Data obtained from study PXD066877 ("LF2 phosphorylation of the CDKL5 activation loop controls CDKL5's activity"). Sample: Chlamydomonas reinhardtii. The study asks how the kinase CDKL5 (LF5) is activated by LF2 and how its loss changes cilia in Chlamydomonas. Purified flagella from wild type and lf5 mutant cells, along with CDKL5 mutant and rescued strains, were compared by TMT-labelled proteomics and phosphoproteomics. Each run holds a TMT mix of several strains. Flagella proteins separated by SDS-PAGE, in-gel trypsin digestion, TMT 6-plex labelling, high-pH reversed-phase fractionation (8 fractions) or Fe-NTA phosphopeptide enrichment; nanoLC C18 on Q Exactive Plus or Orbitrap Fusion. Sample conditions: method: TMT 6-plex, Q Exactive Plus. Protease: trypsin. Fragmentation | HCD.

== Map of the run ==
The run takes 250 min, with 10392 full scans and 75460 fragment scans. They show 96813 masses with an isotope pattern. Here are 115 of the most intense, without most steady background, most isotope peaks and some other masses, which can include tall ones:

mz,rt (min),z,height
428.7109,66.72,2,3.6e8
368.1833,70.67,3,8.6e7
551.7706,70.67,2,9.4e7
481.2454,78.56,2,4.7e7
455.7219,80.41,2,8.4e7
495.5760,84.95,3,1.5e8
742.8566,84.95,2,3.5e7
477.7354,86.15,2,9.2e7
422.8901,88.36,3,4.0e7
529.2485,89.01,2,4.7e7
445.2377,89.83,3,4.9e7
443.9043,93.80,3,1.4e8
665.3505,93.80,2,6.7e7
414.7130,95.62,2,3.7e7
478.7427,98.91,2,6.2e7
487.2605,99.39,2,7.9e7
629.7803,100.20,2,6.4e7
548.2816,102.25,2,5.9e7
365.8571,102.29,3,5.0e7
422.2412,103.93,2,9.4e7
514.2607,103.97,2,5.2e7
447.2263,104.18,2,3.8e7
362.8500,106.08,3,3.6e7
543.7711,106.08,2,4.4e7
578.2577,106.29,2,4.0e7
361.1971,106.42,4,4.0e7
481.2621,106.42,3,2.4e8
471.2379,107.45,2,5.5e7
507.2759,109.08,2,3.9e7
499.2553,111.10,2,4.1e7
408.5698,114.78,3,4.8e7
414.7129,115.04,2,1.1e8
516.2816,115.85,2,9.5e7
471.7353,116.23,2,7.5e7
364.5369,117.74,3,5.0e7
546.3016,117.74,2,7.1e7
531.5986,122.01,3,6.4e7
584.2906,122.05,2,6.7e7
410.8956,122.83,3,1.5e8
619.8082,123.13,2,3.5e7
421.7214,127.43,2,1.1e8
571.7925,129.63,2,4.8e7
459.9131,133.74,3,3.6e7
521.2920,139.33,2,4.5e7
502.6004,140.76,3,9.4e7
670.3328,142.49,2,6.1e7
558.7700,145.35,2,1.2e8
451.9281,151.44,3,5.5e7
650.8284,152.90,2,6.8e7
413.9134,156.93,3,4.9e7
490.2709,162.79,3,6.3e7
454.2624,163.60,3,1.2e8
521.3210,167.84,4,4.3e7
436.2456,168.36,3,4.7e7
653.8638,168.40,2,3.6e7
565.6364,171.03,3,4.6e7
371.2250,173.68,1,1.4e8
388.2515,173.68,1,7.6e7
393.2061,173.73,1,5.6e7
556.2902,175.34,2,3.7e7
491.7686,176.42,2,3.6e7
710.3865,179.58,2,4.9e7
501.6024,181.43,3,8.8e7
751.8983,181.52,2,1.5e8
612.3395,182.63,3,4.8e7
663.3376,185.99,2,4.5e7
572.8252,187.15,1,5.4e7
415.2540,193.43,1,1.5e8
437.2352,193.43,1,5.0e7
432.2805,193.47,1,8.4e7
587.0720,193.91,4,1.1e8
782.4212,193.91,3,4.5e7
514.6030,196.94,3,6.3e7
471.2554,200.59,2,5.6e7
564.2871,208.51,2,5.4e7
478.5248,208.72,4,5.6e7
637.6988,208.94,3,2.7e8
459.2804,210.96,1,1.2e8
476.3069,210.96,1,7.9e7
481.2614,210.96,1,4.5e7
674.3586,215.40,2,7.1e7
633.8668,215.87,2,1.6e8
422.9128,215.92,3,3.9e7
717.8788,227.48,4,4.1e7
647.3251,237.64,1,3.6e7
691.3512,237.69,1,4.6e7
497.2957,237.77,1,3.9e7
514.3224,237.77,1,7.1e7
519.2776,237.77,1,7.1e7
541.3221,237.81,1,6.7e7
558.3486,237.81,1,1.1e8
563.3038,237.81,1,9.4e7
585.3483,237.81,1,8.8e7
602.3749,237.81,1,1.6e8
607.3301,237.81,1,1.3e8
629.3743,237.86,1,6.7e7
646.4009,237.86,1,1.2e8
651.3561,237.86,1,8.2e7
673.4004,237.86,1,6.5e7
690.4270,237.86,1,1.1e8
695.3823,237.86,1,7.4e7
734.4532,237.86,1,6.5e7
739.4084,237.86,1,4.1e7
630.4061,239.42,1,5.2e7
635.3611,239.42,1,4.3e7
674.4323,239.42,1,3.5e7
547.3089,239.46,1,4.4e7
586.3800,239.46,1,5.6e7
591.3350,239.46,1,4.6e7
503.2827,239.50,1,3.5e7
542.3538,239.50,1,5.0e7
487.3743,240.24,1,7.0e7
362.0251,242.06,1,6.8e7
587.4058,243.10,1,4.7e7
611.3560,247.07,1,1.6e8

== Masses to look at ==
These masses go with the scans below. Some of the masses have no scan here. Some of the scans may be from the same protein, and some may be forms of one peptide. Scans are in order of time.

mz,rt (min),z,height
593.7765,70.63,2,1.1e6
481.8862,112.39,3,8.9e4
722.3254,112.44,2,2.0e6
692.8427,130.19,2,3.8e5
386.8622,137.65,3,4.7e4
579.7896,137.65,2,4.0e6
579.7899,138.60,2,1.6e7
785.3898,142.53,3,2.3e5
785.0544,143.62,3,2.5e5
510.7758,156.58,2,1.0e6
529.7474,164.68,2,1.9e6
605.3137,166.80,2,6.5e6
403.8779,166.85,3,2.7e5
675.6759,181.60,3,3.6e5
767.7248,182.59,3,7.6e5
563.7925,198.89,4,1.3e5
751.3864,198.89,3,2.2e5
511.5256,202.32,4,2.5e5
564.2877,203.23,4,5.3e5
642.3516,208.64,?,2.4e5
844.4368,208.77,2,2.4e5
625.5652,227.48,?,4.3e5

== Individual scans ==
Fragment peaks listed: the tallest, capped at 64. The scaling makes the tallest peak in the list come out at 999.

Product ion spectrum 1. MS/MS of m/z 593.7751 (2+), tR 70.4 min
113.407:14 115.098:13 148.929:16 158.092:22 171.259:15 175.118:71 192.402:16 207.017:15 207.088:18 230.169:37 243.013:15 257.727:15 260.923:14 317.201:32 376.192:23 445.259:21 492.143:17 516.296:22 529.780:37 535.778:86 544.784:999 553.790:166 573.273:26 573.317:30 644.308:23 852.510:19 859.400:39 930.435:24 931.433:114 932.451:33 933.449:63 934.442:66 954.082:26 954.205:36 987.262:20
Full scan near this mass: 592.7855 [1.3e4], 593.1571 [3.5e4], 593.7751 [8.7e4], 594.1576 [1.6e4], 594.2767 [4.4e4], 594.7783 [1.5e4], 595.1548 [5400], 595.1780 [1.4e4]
Putative peptide: [+229.1629]-SQAGAS[+79.9663]GSGR 0.95
Source protein: EF-hand domain-containing protein (CHLRE_16g652400v5, A0A2K3CSY2)
Assigned peaks: 544.784 precursor-H3PO4²⁺, 175.118 y1, 230.169 intact tag, 317.201 b1, 573.317 b4, 573.273 y7-H3PO4, 644.308 y8-H3PO4, 376.192 y4, 158.092 y1-NH3, 516.296 b3, 445.259 b2

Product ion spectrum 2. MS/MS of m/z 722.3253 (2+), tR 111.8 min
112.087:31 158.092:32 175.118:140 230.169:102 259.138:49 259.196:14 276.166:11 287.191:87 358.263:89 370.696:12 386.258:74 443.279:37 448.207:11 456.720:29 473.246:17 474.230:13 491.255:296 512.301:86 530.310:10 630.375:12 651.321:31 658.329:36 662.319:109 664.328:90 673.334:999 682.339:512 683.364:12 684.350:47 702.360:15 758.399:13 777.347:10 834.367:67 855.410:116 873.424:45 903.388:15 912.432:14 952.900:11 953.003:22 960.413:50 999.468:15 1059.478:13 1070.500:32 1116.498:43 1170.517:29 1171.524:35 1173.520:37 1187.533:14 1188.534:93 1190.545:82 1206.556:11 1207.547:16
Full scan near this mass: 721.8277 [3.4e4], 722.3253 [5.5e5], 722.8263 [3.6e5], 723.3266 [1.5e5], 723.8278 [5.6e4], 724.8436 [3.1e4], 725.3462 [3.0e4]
Putative peptide: [+229.1629]-GVGS[+79.9663]GNGDGSATR 0.99
Source protein: EF-hand domain-containing protein (CHLRE_16g652400v5, A0A2K3CSY2)
Assigned peaks: 673.334 precursor-H3PO4²⁺, 491.255 y5, 175.118 y1, 855.410 b8-H3PO4, 230.169 intact tag, 358.263 a2, 287.191 b1, 512.301 b4-H3PO4, 386.258 b2, 834.367 y9, 960.413 y11-H3PO4, 259.138 y2-NH3, 443.279 b3, 1070.500 b11-H3PO4, 158.092 y1-NH3, 112.087 imm R-NH3, 473.246 y5-H2O, 999.468 b10-H3PO4, 903.388 y10-H3PO4, 259.196 a1, 912.432 b9-H3PO4, 1059.478 y12-H3PO4, 474.230 y5-NH3, 683.364 b6-H3PO4, 276.166 y2, 777.347 y8

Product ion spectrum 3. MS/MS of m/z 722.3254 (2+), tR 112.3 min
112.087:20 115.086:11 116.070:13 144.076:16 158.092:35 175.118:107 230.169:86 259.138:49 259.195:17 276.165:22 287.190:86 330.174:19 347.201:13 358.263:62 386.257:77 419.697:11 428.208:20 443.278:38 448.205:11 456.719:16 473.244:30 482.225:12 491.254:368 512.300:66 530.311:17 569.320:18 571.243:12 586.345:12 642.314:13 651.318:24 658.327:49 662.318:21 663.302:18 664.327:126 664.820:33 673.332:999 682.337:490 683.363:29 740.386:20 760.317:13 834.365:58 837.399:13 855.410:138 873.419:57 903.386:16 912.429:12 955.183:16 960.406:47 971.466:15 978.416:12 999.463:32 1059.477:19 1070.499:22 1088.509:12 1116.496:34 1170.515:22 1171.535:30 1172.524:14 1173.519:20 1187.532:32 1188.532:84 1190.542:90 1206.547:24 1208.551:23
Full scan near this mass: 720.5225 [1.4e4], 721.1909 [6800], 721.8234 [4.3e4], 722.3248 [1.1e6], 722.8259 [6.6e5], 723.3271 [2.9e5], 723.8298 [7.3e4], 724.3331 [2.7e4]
Same precursor as scan 2. Recurring here: that scan's b1, b2, b3, y1, y2, y5 and y9.
Putative peptide: [+229.1629]-GVGS[+79.9663]GNGDGSATR 0.99
Source protein: EF-hand domain-containing protein (CHLRE_16g652400v5, A0A2K3CSY2)
Assigned peaks: 673.332 precursor-H3PO4²⁺, 491.254 y5, 855.410 b8-H3PO4, 175.118 y1, 287.190 b1, 230.169 intact tag, 386.257 b2, 512.300 b4-H3PO4, 358.263 a2, 834.365 y9, 259.138 y2-NH3, 960.406 y11-H3PO4, 443.278 b3, 158.092 y1-NH3, 999.463 b10-H3PO4, 473.244 y5-H2O, 683.363 b6-H3PO4, 1070.499 b11-H3PO4, 276.165 y2, 112.087 imm R-NH3, 740.386 b7-H3PO4, 330.174 y3-NH3, 1059.477 y12-H3PO4, 569.320 b5-H3PO4, 663.302 y7, 259.195 a1, 903.386 y10-H3PO4, 760.317 y8-NH3, 347.201 y3, 912.429 b9-H3PO4

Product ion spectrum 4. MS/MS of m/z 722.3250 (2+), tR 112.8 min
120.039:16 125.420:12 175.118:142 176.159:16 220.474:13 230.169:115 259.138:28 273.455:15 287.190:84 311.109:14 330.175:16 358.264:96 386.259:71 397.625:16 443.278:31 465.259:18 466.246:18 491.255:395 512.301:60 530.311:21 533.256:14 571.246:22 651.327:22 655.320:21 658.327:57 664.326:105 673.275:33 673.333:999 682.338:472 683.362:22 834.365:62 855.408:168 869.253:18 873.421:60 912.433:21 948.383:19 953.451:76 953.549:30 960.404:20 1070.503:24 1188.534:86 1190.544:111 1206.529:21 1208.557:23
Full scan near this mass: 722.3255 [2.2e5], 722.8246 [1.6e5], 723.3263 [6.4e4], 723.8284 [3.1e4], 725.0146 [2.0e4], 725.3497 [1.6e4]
Same precursor as scan 2. The peaks in common include scan 2's b1, b2, b3, y1, y5 and y9.
Putative peptide: [+229.1629]-GVGS[+79.9663]GNGDGSATR 0.99
Source protein: EF-hand domain-containing protein (CHLRE_16g652400v5, A0A2K3CSY2)
Assigned peaks: 673.333 precursor-H3PO4²⁺, 491.255 y5, 855.408 b8-H3PO4, 175.118 y1, 230.169 intact tag, 358.264 a2, 287.190 b1, 386.259 b2, 834.365 y9, 512.301 b4-H3PO4, 443.278 b3, 259.138 y2-NH3, 1070.503 b11-H3PO4, 683.362 b6-H3PO4, 912.433 b9-H3PO4, 960.404 y11-H3PO4, 330.175 y3-NH3

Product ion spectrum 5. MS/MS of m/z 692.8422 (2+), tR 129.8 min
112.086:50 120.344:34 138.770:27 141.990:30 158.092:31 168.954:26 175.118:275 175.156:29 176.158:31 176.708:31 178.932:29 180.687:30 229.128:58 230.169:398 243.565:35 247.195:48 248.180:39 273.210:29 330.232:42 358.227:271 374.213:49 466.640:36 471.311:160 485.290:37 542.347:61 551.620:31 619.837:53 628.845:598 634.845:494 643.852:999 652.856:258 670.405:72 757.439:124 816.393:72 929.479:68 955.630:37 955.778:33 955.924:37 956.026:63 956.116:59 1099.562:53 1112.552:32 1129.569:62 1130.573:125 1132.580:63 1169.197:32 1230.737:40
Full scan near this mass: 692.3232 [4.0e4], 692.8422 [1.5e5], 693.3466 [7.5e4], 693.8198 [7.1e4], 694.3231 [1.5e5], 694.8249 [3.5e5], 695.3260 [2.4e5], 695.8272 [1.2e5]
Putative peptide: [+229.1629]-QLAQSSS[+79.9663]GAAR 0.55; else [+229.1629]-QLAQSS[+79.9663]SGAAR 0.35; else [+229.1629]-QLAQS[+79.9663]SSGAAR 0.05
Source protein: Uncharacterized protein (CHLRE_04g212550v5, A0A2K3DTY8)
Assigned peaks (first sequence): 643.852 precursor-H3PO4²⁺, 230.169 intact tag, 175.118 y1, 358.227 b1, 471.311 b2, 757.439 b5, 670.405 b4, 816.393 y9-H3PO4, 929.479 y10-H3PO4, 542.347 b3, 229.128 y2-NH3, 112.086 imm R-NH3, 374.213 y4, 330.232 a1, 158.092 y1-NH3

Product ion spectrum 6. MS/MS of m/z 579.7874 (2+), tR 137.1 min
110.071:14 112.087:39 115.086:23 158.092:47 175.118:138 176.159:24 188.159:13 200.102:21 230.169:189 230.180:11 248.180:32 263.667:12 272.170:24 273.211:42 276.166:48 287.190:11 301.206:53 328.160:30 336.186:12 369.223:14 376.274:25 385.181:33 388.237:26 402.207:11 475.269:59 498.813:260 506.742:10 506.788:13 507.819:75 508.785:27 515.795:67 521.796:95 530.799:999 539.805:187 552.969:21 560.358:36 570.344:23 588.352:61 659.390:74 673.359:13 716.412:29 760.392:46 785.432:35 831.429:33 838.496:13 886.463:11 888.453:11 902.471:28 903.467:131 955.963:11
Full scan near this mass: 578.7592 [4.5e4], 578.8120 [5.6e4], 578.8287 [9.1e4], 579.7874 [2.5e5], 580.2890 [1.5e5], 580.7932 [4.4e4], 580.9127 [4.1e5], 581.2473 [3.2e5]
Putative peptide: [+229.1629]-ASSIAGS[+79.9663]TR 0.95
Source protein: EF-hand domain-containing protein (CHLRE_16g652400v5, A0A2K3CSY2)
Assigned peaks: 530.799 precursor-H3PO4²⁺, 230.169 intact tag, 175.118 y1, 659.390 b5, 588.352 b4, 475.269 b3, 301.206 b1, 276.166 y2, 158.092 y1-NH3, 760.392 y8-H3PO4, 273.211 a1, 112.087 imm R-NH3, 560.358 a4, 785.432 b7-H3PO4, 716.412 b6, 388.237 b2, 570.344 b4-H2O, 673.359 y7-H3PO4, 402.207 y4-H3PO4

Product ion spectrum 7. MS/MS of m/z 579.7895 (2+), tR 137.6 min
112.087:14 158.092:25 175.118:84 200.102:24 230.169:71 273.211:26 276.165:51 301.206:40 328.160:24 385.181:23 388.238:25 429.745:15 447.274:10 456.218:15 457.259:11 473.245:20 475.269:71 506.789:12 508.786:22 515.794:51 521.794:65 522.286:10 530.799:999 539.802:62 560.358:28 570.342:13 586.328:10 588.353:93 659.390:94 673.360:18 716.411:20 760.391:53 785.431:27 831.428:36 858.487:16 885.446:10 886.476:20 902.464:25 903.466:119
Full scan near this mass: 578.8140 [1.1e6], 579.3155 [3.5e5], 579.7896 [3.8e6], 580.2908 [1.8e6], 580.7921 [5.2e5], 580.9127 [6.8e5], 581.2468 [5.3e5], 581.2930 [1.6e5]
The same precursor as scan 6. The peaks in common include scan 6's b1, b2, b3, b4, b5, b6, y1 and y2.
Putative peptide: [+229.1629]-ASSIAGS[+79.9663]TR 0.98
Source protein: EF-hand domain-containing protein (CHLRE_16g652400v5, A0A2K3CSY2)
Assigned peaks: 530.799 precursor-H3PO4²⁺, 659.390 b5, 588.353 b4, 175.118 y1, 475.269 b3, 230.169 intact tag, 760.391 y8-H3PO4, 276.165 y2, 301.206 b1, 560.358 a4, 785.431 b7-H3PO4, 273.211 a1, 158.092 y1-NH3, 388.238 b2, 886.476 b8-H3PO4, 473.245 y5-H3PO4, 716.411 b6, 673.360 y7-H3PO4, 112.087 imm R-NH3, 570.342 b4-H2O, 457.259 b3-H2O, 586.328 y6-H3PO4, 447.274 a3

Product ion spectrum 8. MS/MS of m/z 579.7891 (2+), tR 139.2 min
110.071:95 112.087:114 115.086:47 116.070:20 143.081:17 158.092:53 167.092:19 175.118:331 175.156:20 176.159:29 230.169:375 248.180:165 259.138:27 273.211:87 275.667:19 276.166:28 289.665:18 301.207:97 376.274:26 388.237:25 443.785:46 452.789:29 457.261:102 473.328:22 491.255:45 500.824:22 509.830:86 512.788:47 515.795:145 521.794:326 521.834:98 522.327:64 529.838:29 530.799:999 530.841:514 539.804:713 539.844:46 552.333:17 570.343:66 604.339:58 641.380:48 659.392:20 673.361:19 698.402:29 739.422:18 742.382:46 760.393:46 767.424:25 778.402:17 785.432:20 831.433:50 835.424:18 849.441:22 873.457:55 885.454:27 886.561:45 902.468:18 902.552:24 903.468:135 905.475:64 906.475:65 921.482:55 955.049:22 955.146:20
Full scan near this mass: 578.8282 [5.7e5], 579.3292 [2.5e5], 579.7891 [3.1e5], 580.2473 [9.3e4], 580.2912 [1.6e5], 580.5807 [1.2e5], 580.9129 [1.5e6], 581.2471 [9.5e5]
The same precursor as scan 7, but 2 min later. A modification may sit on another residue here, which would move the fragments between the two sites. Shared peaks include scan 7's b1, b2, y1 and y2.
Putative peptide: [+229.1629]-ASS[+79.9663]IAGSTR 0.98
Source protein: EF-hand domain-containing protein (CHLRE_16g652400v5, A0A2K3CSY2)
Assigned peaks: 530.799 precursor-H3PO4²⁺, 230.169 intact tag, 175.118 y1, 112.087 imm R-NH3, 457.261 b3-H3PO4, 301.207 b1, 273.211 a1, 570.343 b4-H3PO4, 604.339 y6, 158.092 y1-NH3, 641.380 b5-H3PO4, 760.393 y8-H3PO4, 491.255 y5, 698.402 b6-H3PO4, 276.166 y2, 259.138 y2-NH3, 388.237 b2, 785.432 b7-H3PO4, 673.361 y7-H3PO4

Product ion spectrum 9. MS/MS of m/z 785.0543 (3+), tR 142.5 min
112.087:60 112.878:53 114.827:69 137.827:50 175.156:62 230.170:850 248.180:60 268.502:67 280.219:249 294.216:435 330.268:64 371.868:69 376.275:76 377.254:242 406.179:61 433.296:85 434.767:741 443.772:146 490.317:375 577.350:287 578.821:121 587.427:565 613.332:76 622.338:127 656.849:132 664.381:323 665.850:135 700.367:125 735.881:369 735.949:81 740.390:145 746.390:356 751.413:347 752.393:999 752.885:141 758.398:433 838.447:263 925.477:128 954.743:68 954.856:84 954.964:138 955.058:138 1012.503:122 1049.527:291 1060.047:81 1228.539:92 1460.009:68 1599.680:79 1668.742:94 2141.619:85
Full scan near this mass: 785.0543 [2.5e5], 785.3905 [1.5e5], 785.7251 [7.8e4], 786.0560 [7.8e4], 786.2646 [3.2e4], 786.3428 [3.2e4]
Putative peptide: [+229.1629]-K[+229.1629]PS[+79.9663]DSSGGSSSSSSSGGK[+229.1629] 0.85; else [+229.1629]-K[+229.1629]PSDS[+79.9663]SGGSSSSSSSGGK[+229.1629] 0.05; else [+229.1629]-K[+229.1629]PSDSS[+79.9663]GGSSSSSSSGGK[+229.1629] 0.05
Source protein: Uncharacterized protein (CHLRE_04g212550v5, A0A2K3DTY8)
Assigned peaks (first sequence): 752.393 precursor-H3PO4³⁺, 230.170 intact tag, 434.767 b4-H3PO4²⁺, 587.427 b1, 294.216 b1²⁺, 490.317 y3, 751.413 y6, 664.381 y5, 577.350 y4, 838.447 y7, 377.254 b3-H3PO4²⁺, 752.885 b12-H3PO4²⁺, 665.850 b10-H3PO4²⁺, 925.477 y8, 622.338 b9-H3PO4²⁺, 1012.503 y9, 578.821 b8-H3PO4²⁺, 1668.742 y17-H3PO4, 433.296 y2, 376.275 y1

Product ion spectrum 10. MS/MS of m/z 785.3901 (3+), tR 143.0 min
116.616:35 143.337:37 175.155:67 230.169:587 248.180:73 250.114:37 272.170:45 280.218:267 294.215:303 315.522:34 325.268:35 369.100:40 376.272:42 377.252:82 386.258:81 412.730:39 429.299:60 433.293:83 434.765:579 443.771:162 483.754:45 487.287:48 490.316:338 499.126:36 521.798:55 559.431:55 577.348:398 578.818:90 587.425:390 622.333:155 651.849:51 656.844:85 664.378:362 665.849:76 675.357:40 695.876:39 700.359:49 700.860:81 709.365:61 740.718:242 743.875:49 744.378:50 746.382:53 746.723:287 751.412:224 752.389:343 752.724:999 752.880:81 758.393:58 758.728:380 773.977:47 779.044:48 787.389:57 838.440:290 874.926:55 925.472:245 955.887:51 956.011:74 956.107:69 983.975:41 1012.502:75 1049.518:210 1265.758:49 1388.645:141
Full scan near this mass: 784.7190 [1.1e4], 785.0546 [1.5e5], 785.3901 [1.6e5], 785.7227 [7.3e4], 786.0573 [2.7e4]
Putative peptide: [+229.1629]-K[+229.1629]PSDSS[+79.9663]GGSSSSSSSGGK[+229.1629] via the M+1 peak 0.55; else [+229.1629]-K[+229.1629]PS[+79.9663]DSSGGSSSSSSSGGK[+229.1629] via the M+1 peak 0.40
Source protein: Uncharacterized protein (CHLRE_04g212550v5, A0A2K3DTY8)
Assigned peaks (first sequence): 752.724 precursor-H3PO4³⁺+i, 230.169 intact tag, 434.765 b4-H2O²⁺, 577.348 y4, 587.425 b1, 664.378 y5, 752.389 precursor-H3PO4³⁺, 490.316 y3, 294.215 b1²⁺, 838.440 y7, 925.472 y8, 751.412 y6, 443.771 b4²⁺, 622.333 b9-H3PO4²⁺, 578.818 b8-H3PO4²⁺, 433.293 y2, 377.252 b3-H2O²⁺, 386.258 b3²⁺, 752.880 b12-H3PO4²⁺, 665.849 b10-H3PO4²⁺, 1012.502 y9, 709.365 b11-H3PO4²⁺, 559.431 a1, 521.798 b6-H3PO4²⁺, 779.044 precursor-H2O³⁺, 487.287 b5²⁺, 376.272 y1

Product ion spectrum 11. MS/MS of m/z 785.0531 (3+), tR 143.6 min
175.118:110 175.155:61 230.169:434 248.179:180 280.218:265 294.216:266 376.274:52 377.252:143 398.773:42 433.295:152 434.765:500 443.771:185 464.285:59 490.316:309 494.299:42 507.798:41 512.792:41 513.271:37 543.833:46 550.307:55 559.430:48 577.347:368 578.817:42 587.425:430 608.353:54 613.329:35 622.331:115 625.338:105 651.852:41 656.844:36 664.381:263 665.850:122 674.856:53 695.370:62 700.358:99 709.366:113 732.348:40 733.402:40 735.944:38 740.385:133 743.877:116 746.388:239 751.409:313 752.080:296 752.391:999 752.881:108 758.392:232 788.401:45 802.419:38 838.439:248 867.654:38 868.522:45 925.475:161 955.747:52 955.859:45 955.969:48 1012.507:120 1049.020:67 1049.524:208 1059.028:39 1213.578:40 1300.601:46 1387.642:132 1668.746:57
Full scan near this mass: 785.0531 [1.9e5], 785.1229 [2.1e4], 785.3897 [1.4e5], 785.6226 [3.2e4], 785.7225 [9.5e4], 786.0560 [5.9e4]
Same precursor as scan 9. Shared peaks include that scan's y2, y3, y4, y5, y6, y7, y8 and y9.
Putative peptide: [+229.1629]-K[+229.1629]PS[+79.9663]DSSGGSSSSSSSGGK[+229.1629] 0.90
Source protein: Uncharacterized protein (CHLRE_04g212550v5, A0A2K3DTY8)
Assigned peaks: 752.391 precursor-H3PO4³⁺, 434.765 b4-H3PO4²⁺, 230.169 intact tag, 587.425 b1, 577.347 y4, 751.409 y6, 490.316 y3, 294.216 b1²⁺, 664.381 y5, 838.439 y7, 925.475 y8, 433.295 y2, 377.252 b3-H3PO4²⁺, 1387.642 y14, 665.850 b10-H3PO4²⁺, 1012.507 y9, 622.331 b9-H3PO4²⁺, 709.366 b11-H3PO4²⁺, 752.881 b12-H3PO4²⁺, 1668.746 y17-H3PO4, 550.307 b7-H3PO4²⁺, 376.274 y1, 559.430 a1, 1300.601 y13, 868.522 b4-H3PO4, 578.817 b8-H3PO4²⁺, 733.402 y6-H2O, 1213.578 y12

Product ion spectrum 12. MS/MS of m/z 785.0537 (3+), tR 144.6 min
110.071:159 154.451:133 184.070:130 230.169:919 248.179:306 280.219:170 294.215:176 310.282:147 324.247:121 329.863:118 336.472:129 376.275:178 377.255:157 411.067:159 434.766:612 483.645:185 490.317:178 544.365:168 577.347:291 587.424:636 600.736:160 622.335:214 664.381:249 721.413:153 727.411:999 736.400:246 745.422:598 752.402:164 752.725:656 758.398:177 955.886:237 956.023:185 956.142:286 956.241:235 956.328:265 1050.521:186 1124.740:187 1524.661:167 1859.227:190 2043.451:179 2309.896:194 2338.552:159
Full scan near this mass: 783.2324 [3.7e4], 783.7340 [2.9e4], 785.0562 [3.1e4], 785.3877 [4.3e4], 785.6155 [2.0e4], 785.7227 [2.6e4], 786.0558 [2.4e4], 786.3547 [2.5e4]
Same precursor as scan 9, but 2 min later. Recurring here: that scan's b1, b1²⁺, y1, y3, y4 and y5.
Putative peptide: [+229.1629]-K[+229.1629]PS[+79.9663]DSSGGSSSSSSSGGK[+229.1629] 0.90
Source protein: Uncharacterized protein (CHLRE_04g212550v5, A0A2K3DTY8)
Assigned peaks: 230.169 intact tag, 587.424 b1, 434.766 b4-H3PO4²⁺, 577.347 y4, 664.381 y5, 622.335 b9-H3PO4²⁺, 376.275 y1, 490.317 y3, 294.215 b1²⁺, 752.402 precursor-H3PO4³⁺, 377.255 b3-H3PO4²⁺

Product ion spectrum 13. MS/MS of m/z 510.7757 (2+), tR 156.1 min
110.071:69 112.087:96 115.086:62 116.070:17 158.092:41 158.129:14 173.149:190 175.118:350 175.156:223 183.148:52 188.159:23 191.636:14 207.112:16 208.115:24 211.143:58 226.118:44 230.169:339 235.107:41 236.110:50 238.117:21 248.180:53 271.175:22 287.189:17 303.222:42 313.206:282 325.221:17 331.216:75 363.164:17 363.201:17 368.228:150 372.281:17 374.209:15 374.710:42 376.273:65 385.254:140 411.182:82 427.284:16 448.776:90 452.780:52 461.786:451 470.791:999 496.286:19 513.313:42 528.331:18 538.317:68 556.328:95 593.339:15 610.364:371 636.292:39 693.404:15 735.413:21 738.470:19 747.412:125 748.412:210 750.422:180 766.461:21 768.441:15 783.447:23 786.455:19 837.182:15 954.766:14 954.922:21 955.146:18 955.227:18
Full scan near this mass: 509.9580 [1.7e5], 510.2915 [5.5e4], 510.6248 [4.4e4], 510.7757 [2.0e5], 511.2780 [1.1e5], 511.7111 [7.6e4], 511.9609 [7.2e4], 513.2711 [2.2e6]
Putative peptide: [+229.1629]-T[+79.9663]PAPAVR 0.20; else [+229.1629]-T[+79.9663]PAGLPR 0.05; else [+229.1629]-T[+79.9663]APGLPR 0.05
Assigned peaks (first sequence): 461.786 precursor-H3PO4²⁺, 610.364 y6, 175.118 y1, 230.169 intact tag, 112.087 imm R-NH3, 411.182 b1, 513.313 y5, 158.092 y1-NH3, 496.286 y5-NH3, 593.339 y6-NH3

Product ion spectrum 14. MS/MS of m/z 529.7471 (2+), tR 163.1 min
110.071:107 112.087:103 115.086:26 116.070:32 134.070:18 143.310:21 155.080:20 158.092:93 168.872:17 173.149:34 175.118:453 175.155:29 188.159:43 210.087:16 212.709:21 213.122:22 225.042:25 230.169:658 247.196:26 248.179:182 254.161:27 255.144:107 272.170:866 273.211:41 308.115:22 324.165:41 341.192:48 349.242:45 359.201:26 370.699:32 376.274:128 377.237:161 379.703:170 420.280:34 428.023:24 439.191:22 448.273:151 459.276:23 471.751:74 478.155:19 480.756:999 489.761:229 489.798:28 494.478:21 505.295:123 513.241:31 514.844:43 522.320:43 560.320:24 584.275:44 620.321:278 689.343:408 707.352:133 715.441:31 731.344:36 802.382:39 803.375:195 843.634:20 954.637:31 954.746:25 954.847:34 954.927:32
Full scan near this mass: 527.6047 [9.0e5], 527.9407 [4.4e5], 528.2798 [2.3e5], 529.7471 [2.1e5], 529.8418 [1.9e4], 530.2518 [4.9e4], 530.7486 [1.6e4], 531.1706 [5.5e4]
Putative peptide: [+229.1629]-FAGDS[+79.9663]PR 0.90
Source protein: EF-hand domain-containing protein (CHLRE_16g652400v5, A0A2K3CSY2)
Assigned peaks: 480.756 precursor-H3PO4²⁺, 272.170 y2, 230.169 intact tag, 175.118 y1, 689.343 b5-H3PO4, 620.321 b4, 377.237 b1, 448.273 b2, 505.295 b3, 255.144 y2-NH3, 112.087 imm R-NH3, 158.092 y1-NH3, 341.192 y3-H3PO4, 349.242 a1, 584.275 y6-H3PO4, 420.280 a2, 513.241 y5-H3PO4, 254.161 y2-H2O

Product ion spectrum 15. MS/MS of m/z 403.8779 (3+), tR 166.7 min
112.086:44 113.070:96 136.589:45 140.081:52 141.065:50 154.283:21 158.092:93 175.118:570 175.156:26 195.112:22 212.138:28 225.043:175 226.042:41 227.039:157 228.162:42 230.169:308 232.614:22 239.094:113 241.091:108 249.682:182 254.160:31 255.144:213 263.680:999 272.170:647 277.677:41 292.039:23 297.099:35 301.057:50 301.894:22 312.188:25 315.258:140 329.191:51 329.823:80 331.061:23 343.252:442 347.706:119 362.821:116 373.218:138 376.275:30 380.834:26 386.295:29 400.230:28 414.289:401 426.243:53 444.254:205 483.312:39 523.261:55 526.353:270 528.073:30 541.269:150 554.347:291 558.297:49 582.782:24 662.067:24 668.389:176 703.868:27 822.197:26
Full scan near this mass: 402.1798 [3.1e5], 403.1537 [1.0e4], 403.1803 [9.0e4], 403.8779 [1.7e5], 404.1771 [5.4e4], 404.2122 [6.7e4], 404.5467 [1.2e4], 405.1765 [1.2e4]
Putative peptide: [+229.1629]-LAS[+79.9663]ANATPR 0.99
Source protein: EF-hand domain-containing protein (CHLRE_16g652400v5, A0A2K3CSY2)
Assigned peaks: 272.170 y2, 175.118 y1, 343.252 b1, 414.289 b2, 230.169 intact tag, 554.347 b4-H3PO4, 255.144 y2-NH3, 444.254 y4, 668.389 b5-H3PO4, 541.269 y5-NH3, 315.258 a1, 373.218 y3, 158.092 y1-NH3, 426.243 y4-H2O, 558.297 y5, 136.589 y2²⁺, 112.086 imm R-NH3, 483.312 b3-H3PO4, 254.160 y2-H2O, 386.295 a2

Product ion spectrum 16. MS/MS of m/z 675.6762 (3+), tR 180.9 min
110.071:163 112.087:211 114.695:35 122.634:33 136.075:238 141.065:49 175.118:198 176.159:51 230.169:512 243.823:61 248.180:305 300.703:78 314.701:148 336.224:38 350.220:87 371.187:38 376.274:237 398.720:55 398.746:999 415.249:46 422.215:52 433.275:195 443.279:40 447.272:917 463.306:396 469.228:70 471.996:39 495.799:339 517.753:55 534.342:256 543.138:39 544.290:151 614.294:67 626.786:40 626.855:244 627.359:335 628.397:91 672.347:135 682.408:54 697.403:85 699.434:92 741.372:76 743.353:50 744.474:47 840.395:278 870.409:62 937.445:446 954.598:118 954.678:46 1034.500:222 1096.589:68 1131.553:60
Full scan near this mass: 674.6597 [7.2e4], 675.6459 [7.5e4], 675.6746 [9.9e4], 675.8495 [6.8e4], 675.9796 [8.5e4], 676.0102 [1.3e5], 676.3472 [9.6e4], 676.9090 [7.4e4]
Putative peptide: [+229.1629]-RIEAPPPPPENAS[+79.9663]GAGR 0.99
Source protein: EF-hand domain-containing protein (CHLRE_16g652400v5, A0A2K3CSY2)
Assigned peaks: 398.746 b5²⁺, 447.272 b6²⁺, 230.169 intact tag, 937.445 y10-H3PO4, 495.799 b7²⁺, 840.395 y9-H3PO4, 1034.500 y11-H3PO4, 112.087 imm R-NH3, 175.118 y1, 314.701 b3²⁺, 699.434 b4, 628.397 b3, 350.220 b4²⁺, 469.228 y10-H3PO4²⁺, 614.294 y7-H3PO4, 1131.553 y12-H3PO4, 517.753 y11-H3PO4²⁺, 682.408 b4-NH3

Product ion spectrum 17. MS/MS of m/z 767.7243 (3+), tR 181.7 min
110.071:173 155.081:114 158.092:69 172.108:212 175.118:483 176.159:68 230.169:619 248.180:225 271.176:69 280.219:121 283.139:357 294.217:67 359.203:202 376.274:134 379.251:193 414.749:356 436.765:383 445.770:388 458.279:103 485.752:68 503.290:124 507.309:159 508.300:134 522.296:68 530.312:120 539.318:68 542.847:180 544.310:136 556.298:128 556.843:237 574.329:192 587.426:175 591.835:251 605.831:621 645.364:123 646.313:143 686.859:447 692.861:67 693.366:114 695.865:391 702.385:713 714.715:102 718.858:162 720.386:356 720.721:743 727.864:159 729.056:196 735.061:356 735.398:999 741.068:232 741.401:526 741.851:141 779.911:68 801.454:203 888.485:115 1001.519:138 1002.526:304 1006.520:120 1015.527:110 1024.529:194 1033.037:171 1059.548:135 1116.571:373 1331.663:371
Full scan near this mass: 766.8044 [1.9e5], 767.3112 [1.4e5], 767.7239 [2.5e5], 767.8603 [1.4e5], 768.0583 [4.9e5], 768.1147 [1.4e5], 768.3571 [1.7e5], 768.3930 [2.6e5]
Putative peptide: [+229.1629]-K[+229.1629]TS[+79.9663]DSQGGGGSVGAAGASLR 0.75; else [+229.1629]-K[+229.1629]T[+79.9663]SDSQGGGGSVGAAGASLR 0.25
Source protein: EF-hand domain-containing protein (CHLRE_16g652400v5, A0A2K3CSY2)
Assigned peaks (first sequence): 702.385 y8, 230.169 intact tag, 175.118 y1, 436.765 b4-H3PO4²⁺, 1116.571 y14, 1331.663 y16, 735.061 precursor-H3PO4³⁺, 1002.526 y12, 801.454 y9, 379.251 b3-H3PO4²⁺, 574.329 y6, 587.426 b1, 741.851 b11-H2O²⁺, 544.310 b6-H3PO4²⁺, 1059.548 y13, 503.290 y5, 645.364 y7, 888.485 y10, 158.092 y1-NH3, 271.176 y2-NH3, 485.752 b4²⁺, 779.911 b13-H3PO4²⁺, 294.217 b1²⁺

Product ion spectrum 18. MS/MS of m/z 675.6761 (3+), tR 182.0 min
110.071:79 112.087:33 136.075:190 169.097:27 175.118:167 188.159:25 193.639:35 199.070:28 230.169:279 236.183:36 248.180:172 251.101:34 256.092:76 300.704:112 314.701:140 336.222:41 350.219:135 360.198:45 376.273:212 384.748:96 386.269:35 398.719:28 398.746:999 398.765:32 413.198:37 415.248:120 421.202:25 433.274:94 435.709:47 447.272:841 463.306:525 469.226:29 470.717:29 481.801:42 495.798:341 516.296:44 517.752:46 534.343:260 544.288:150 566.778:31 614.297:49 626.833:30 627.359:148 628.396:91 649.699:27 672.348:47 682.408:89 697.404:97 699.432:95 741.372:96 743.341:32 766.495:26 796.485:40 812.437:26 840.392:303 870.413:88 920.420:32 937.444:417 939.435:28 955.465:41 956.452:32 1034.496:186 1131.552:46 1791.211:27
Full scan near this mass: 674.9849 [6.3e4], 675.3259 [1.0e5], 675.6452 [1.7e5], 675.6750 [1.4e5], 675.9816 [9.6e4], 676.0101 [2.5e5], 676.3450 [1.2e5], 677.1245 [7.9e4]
The same precursor as scan 16. Recurring here: that scan's b3, b3²⁺, b4, b4²⁺, b5²⁺, b6²⁺, b7²⁺ and y1.
Putative peptide: [+229.1629]-RIEAPPPPPENAS[+79.9663]GAGR 0.99
Source protein: EF-hand domain-containing protein (CHLRE_16g652400v5, A0A2K3CSY2)
Assigned peaks: 398.746 b5²⁺, 447.272 b6²⁺, 937.444 y10-H3PO4, 495.798 b7²⁺, 840.392 y9-H3PO4, 230.169 intact tag, 1034.496 y11-H3PO4, 175.118 y1, 314.701 b3²⁺, 350.219 b4²⁺, 699.432 b4, 628.396 b3, 682.408 b4-NH3, 614.297 y7-H3PO4, 1131.552 y12-H3PO4, 517.752 y11-H3PO4²⁺, 360.198 y4, 796.485 b5, 386.269 b1, 193.639 b1²⁺, 112.087 imm R-NH3, 743.341 y8-H3PO4, 469.226 y10-H3PO4²⁺, 169.097 internal AP

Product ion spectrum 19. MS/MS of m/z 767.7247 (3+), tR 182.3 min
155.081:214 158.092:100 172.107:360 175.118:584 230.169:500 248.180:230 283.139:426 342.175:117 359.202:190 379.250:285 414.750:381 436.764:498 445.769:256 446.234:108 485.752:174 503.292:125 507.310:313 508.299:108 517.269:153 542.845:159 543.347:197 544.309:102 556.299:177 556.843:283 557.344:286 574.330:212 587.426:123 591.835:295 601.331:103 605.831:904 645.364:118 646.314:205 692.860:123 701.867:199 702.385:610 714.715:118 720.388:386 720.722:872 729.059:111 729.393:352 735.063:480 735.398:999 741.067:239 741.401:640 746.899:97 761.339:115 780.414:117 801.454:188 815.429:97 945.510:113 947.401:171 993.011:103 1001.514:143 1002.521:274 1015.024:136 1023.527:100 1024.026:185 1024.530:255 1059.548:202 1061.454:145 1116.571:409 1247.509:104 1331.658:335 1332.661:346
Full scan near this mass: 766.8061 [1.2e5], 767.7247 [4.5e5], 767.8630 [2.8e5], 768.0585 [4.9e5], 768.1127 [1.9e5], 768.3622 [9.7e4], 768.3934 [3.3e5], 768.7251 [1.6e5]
Putative peptide: [+229.1629]-K[+229.1629]TS[+79.9663]DSQGGGGSVGAAGASLR 0.80; else [+229.1629]-K[+229.1629]T[+79.9663]SDSQGGGGSVGAAGASLR 0.20
Source protein: EF-hand domain-containing protein (CHLRE_16g652400v5, A0A2K3CSY2)
Assigned peaks (first sequence): 735.398 precursor-H3PO4³⁺+i, 702.385 y8, 175.118 y1, 230.169 intact tag, 436.764 b4-H3PO4²⁺, 735.063 precursor-H3PO4³⁺, 1116.571 y14, 1332.661 y16+i, 1331.658 y16, 379.250 b3-H3PO4²⁺, 1002.521 y12, 574.330 y6, 1059.548 y13, 701.867 b11-H3PO4²⁺, 801.454 y9, 485.752 b4²⁺, 503.292 y5, 587.426 b1, 645.364 y7, 945.510 y11, 601.331 b8-H3PO4²⁺, 544.309 b6-H3PO4²⁺, 158.092 y1-NH3, 815.429 b14-H3PO4²⁺

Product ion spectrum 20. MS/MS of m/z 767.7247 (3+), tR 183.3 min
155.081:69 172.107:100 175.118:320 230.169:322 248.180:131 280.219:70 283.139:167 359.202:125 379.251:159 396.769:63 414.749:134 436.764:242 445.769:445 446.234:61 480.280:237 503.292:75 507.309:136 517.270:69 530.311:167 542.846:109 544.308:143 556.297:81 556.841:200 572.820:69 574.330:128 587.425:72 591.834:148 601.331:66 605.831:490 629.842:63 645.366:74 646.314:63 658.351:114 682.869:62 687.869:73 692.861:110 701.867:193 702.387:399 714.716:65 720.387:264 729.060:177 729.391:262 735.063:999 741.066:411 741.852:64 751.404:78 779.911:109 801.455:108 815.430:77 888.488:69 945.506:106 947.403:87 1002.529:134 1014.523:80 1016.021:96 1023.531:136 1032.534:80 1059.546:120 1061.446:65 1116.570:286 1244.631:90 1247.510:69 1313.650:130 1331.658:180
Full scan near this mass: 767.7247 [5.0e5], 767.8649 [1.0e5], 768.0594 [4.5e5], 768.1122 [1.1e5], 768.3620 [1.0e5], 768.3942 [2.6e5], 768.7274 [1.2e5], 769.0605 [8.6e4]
Putative peptide: [+229.1629]-K[+229.1629]TS[+79.9663]DSQGGGGSVGAAGASLR 0.70; else [+229.1629]-K[+229.1629]T[+79.9663]SDSQGGGGSVGAAGASLR 0.15; else [+229.1629]-K[+229.1629]TSDS[+79.9663]QGGGGSVGAAGASLR 0.15
Source protein: EF-hand domain-containing protein (CHLRE_16g652400v5, A0A2K3CSY2)
Assigned peaks (first sequence): 735.063 precursor-H3PO4³⁺, 702.387 y8, 230.169 intact tag, 175.118 y1, 1116.570 y14, 436.764 b4-H3PO4²⁺, 480.280 b5-H3PO4²⁺, 701.867 b11-H3PO4²⁺, 1331.658 y16, 379.251 b3-H3PO4²⁺, 544.308 b6-H3PO4²⁺, 1002.529 y12, 1313.650 y16-H2O, 574.330 y6, 1059.546 y13, 658.351 b10-H3PO4²⁺, 779.911 b13-H3PO4²⁺, 801.455 y9, 945.506 y11, 1244.631 y15, 751.404 b12-H3PO4²⁺, 815.430 b14-H3PO4²⁺, 503.292 y5, 645.366 y7, 587.425 b1, 572.820 b7-H3PO4²⁺, 888.488 y10, 601.331 b8-H3PO4²⁺, 741.852 b11-H2O²⁺, 629.842 b9-H3PO4²⁺

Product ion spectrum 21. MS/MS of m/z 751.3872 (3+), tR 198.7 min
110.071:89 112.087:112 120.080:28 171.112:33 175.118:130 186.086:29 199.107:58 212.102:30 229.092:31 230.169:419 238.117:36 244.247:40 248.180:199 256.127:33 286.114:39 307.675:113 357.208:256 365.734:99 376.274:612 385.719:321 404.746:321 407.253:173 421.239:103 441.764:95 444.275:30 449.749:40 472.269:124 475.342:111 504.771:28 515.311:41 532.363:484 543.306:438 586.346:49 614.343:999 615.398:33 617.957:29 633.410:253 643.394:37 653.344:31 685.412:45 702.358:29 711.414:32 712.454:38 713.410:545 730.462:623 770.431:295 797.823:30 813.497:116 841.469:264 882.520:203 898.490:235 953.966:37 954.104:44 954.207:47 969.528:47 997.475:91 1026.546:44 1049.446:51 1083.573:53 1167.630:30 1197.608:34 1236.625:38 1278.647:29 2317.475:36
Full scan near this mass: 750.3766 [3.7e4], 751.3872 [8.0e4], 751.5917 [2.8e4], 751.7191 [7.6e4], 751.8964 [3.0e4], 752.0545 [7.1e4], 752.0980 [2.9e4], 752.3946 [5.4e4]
Putative peptide: [+229.1629]-GGGAAAVGAGAGGNGST[+79.9663]PTGVK[+229.1629] 0.95
Source protein: EF-hand domain-containing protein (CHLRE_16g652400v5, A0A2K3CSY2)
Assigned peaks: 614.343 b6, 730.462 y5, 376.274 y1, 713.410 b7, 532.363 y3, 543.306 b5, 230.169 intact tag, 770.431 b8, 841.469 b9, 633.410 y4, 898.490 b10, 407.253 y6-H3PO4²⁺, 472.269 b4, 813.497 y6-H3PO4, 475.342 y2, 365.734 y5²⁺, 199.107 internal PT, 1083.573 b13, 586.346 a6, 969.528 b11, 685.412 a7, 1026.546 b12, 515.311 a5, 286.114 internal GGNG, 1236.625 b15-H2O, 712.454 y5-H2O, 238.117 internal PTG-H2O, 1197.608 b14, 615.398 y4-H2O, 256.127 internal PTG, 171.112 internal AV, 229.092 internal GGN, 444.275 a4, 186.086 internal GGA

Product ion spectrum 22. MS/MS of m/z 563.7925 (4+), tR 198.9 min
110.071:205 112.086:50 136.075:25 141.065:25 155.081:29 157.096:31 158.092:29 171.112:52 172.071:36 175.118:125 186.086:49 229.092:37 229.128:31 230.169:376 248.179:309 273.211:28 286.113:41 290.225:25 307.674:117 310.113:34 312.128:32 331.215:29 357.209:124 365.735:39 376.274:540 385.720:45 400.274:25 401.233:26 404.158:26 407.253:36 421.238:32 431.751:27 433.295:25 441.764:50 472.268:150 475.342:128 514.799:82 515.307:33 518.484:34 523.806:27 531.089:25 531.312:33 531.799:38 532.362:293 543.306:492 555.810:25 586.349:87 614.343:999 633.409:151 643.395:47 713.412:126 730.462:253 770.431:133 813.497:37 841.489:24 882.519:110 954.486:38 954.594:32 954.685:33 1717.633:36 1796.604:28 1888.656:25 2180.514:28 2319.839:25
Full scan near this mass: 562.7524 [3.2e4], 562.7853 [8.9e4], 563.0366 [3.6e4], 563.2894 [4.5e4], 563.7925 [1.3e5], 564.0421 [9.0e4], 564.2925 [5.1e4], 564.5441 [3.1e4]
Same neutral mass as scan 21, at another charge and at about the same time. Recurring here: that scan's b7, b8, y1, y2, y3, y4, y5 and y5²⁺.
Putative peptide: [+229.1629]-GGGAAAVGAGAGGNGST[+79.9663]PTGVK[+229.1629] 0.95
Source protein: EF-hand domain-containing protein (CHLRE_16g652400v5, A0A2K3CSY2)
Assigned peaks: 614.343 b6, 376.274 y1, 543.306 b5, 230.169 intact tag, 532.362 y3, 730.462 y5, 633.409 y4, 472.268 b4, 770.431 b8, 475.342 y2, 713.412 b7, 586.349 a6, 171.112 internal AV, 186.086 internal GGA, 286.113 internal GGNG, 365.735 y5²⁺, 813.497 y6-H3PO4, 229.092 internal GGN, 407.253 y6-H3PO4²⁺, 172.071 internal GN, 157.096 internal VG, 401.233 b3

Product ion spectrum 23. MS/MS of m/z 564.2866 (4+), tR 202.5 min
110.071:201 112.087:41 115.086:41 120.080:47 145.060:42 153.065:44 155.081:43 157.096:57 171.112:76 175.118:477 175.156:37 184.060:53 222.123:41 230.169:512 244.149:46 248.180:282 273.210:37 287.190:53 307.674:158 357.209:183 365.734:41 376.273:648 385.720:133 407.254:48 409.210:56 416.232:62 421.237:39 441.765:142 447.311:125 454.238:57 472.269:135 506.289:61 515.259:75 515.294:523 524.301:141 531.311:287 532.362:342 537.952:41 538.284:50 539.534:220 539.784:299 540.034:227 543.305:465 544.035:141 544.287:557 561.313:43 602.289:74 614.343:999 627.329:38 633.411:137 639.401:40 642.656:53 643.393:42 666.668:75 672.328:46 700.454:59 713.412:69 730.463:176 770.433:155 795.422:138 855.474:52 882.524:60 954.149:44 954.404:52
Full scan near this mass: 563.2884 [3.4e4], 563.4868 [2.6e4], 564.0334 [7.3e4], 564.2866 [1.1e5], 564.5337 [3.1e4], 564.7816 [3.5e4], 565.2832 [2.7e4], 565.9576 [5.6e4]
Putative peptide: [+229.1629]-GGGAAAVGAGAGGN[+0.9840]GS[+79.9663]TPTGVK[+229.1629] via the M+1 peak 0.80; else [+229.1629]-GGGAAAVGAGAGGNGST[+79.9663]PTGVK[+229.1629] via the M+2 peak 0.10
Source protein: EF-hand domain-containing protein (CHLRE_16g652400v5, A0A2K3CSY2)
Assigned peaks (first sequence): 614.343 b6, 376.273 y1, 230.169 intact tag, 543.305 b5, 532.362 y3, 730.463 y5, 770.433 b8, 633.411 y4, 472.269 b4, 713.412 b7, 287.190 b1, 407.254 y6-H2O²⁺, 365.734 y5²⁺

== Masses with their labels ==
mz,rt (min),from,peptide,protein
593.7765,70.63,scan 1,[+229.1629]-SQAGAS[+79.9663]GSGR,EF-hand domain-containing protein (A0A2K3CSY2)
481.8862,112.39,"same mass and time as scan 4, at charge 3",[+229.1629]-GVGS[+79.9663]GNGDGSATR,EF-hand domain-containing protein (A0A2K3CSY2)
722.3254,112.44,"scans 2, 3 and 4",[+229.1629]-GVGS[+79.9663]GNGDGSATR,EF-hand domain-containing protein (A0A2K3CSY2)
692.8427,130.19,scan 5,[+229.1629]-QLAQSSS[+79.9663]GAAR (site uncertain),Uncharacterized protein (A0A2K3DTY8)
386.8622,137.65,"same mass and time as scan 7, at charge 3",[+229.1629]-ASSIAGS[+79.9663]TR,EF-hand domain-containing protein (A0A2K3CSY2)
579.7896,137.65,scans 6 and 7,[+229.1629]-ASSIAGS[+79.9663]TR,EF-hand domain-containing protein (A0A2K3CSY2)
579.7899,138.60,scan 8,[+229.1629]-ASS[+79.9663]IAGSTR,EF-hand domain-containing protein (A0A2K3CSY2)
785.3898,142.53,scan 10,[+229.1629]-K[+229.1629]PSDSS[+79.9663]GGSSSSSSSGGK[+229.1629] via the M+1 peak (site uncertain),Uncharacterized protein (A0A2K3DTY8)
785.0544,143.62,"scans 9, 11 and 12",[+229.1629]-K[+229.1629]PS[+79.9663]DSSGGSSSSSSSGGK[+229.1629],Uncharacterized protein (A0A2K3DTY8)
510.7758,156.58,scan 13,[+229.1629]-T[+79.9663]PAPAVR (only a guess),-
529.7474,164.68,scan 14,[+229.1629]-FAGDS[+79.9663]PR,EF-hand domain-containing protein (A0A2K3CSY2)
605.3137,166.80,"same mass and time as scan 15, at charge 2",[+229.1629]-LAS[+79.9663]ANATPR,EF-hand domain-containing protein (A0A2K3CSY2)
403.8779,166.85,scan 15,[+229.1629]-LAS[+79.9663]ANATPR,EF-hand domain-containing protein (A0A2K3CSY2)
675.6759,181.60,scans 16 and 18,[+229.1629]-RIEAPPPPPENAS[+79.9663]GAGR,EF-hand domain-containing protein (A0A2K3CSY2)
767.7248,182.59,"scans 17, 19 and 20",[+229.1629]-K[+229.1629]TS[+79.9663]DSQGGGGSVGAAGASLR (site uncertain),EF-hand domain-containing protein (A0A2K3CSY2)
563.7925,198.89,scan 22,[+229.1629]-GGGAAAVGAGAGGNGST[+79.9663]PTGVK[+229.1629],EF-hand domain-containing protein (A0A2K3CSY2)
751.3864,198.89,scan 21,[+229.1629]-GGGAAAVGAGAGGNGST[+79.9663]PTGVK[+229.1629],EF-hand domain-containing protein (A0A2K3CSY2)
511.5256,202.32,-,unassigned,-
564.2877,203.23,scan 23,[+229.1629]-GGGAAAVGAGAGGN[+0.9840]GS[+79.9663]TPTGVK[+229.1629] via the M+1 peak (modification uncertain),EF-hand domain-containing protein (A0A2K3CSY2)
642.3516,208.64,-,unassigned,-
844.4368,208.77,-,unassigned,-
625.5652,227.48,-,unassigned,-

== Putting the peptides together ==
- Scans 1, 2, 3, 4, 6, 7, 8, 14, 15, 16, 17, 18, 19, 20, 21, 22 and 23: 8 peptides of EF-hand domain-containing protein (CHLRE_16g652400v5, A0A2K3CSY2). These scans cover residues 384-414, 476-485, 1084-1100, 1357-1376, 1381-1393, 1580-1588 and 1721-1727 of its 2863 residues.
- Scans 5, 9, 10, 11 and 12: 2 peptides of Uncharacterized protein (CHLRE_04g212550v5, A0A2K3DTY8). These scans cover residues 31-48 and 727-737 of its 783 residues.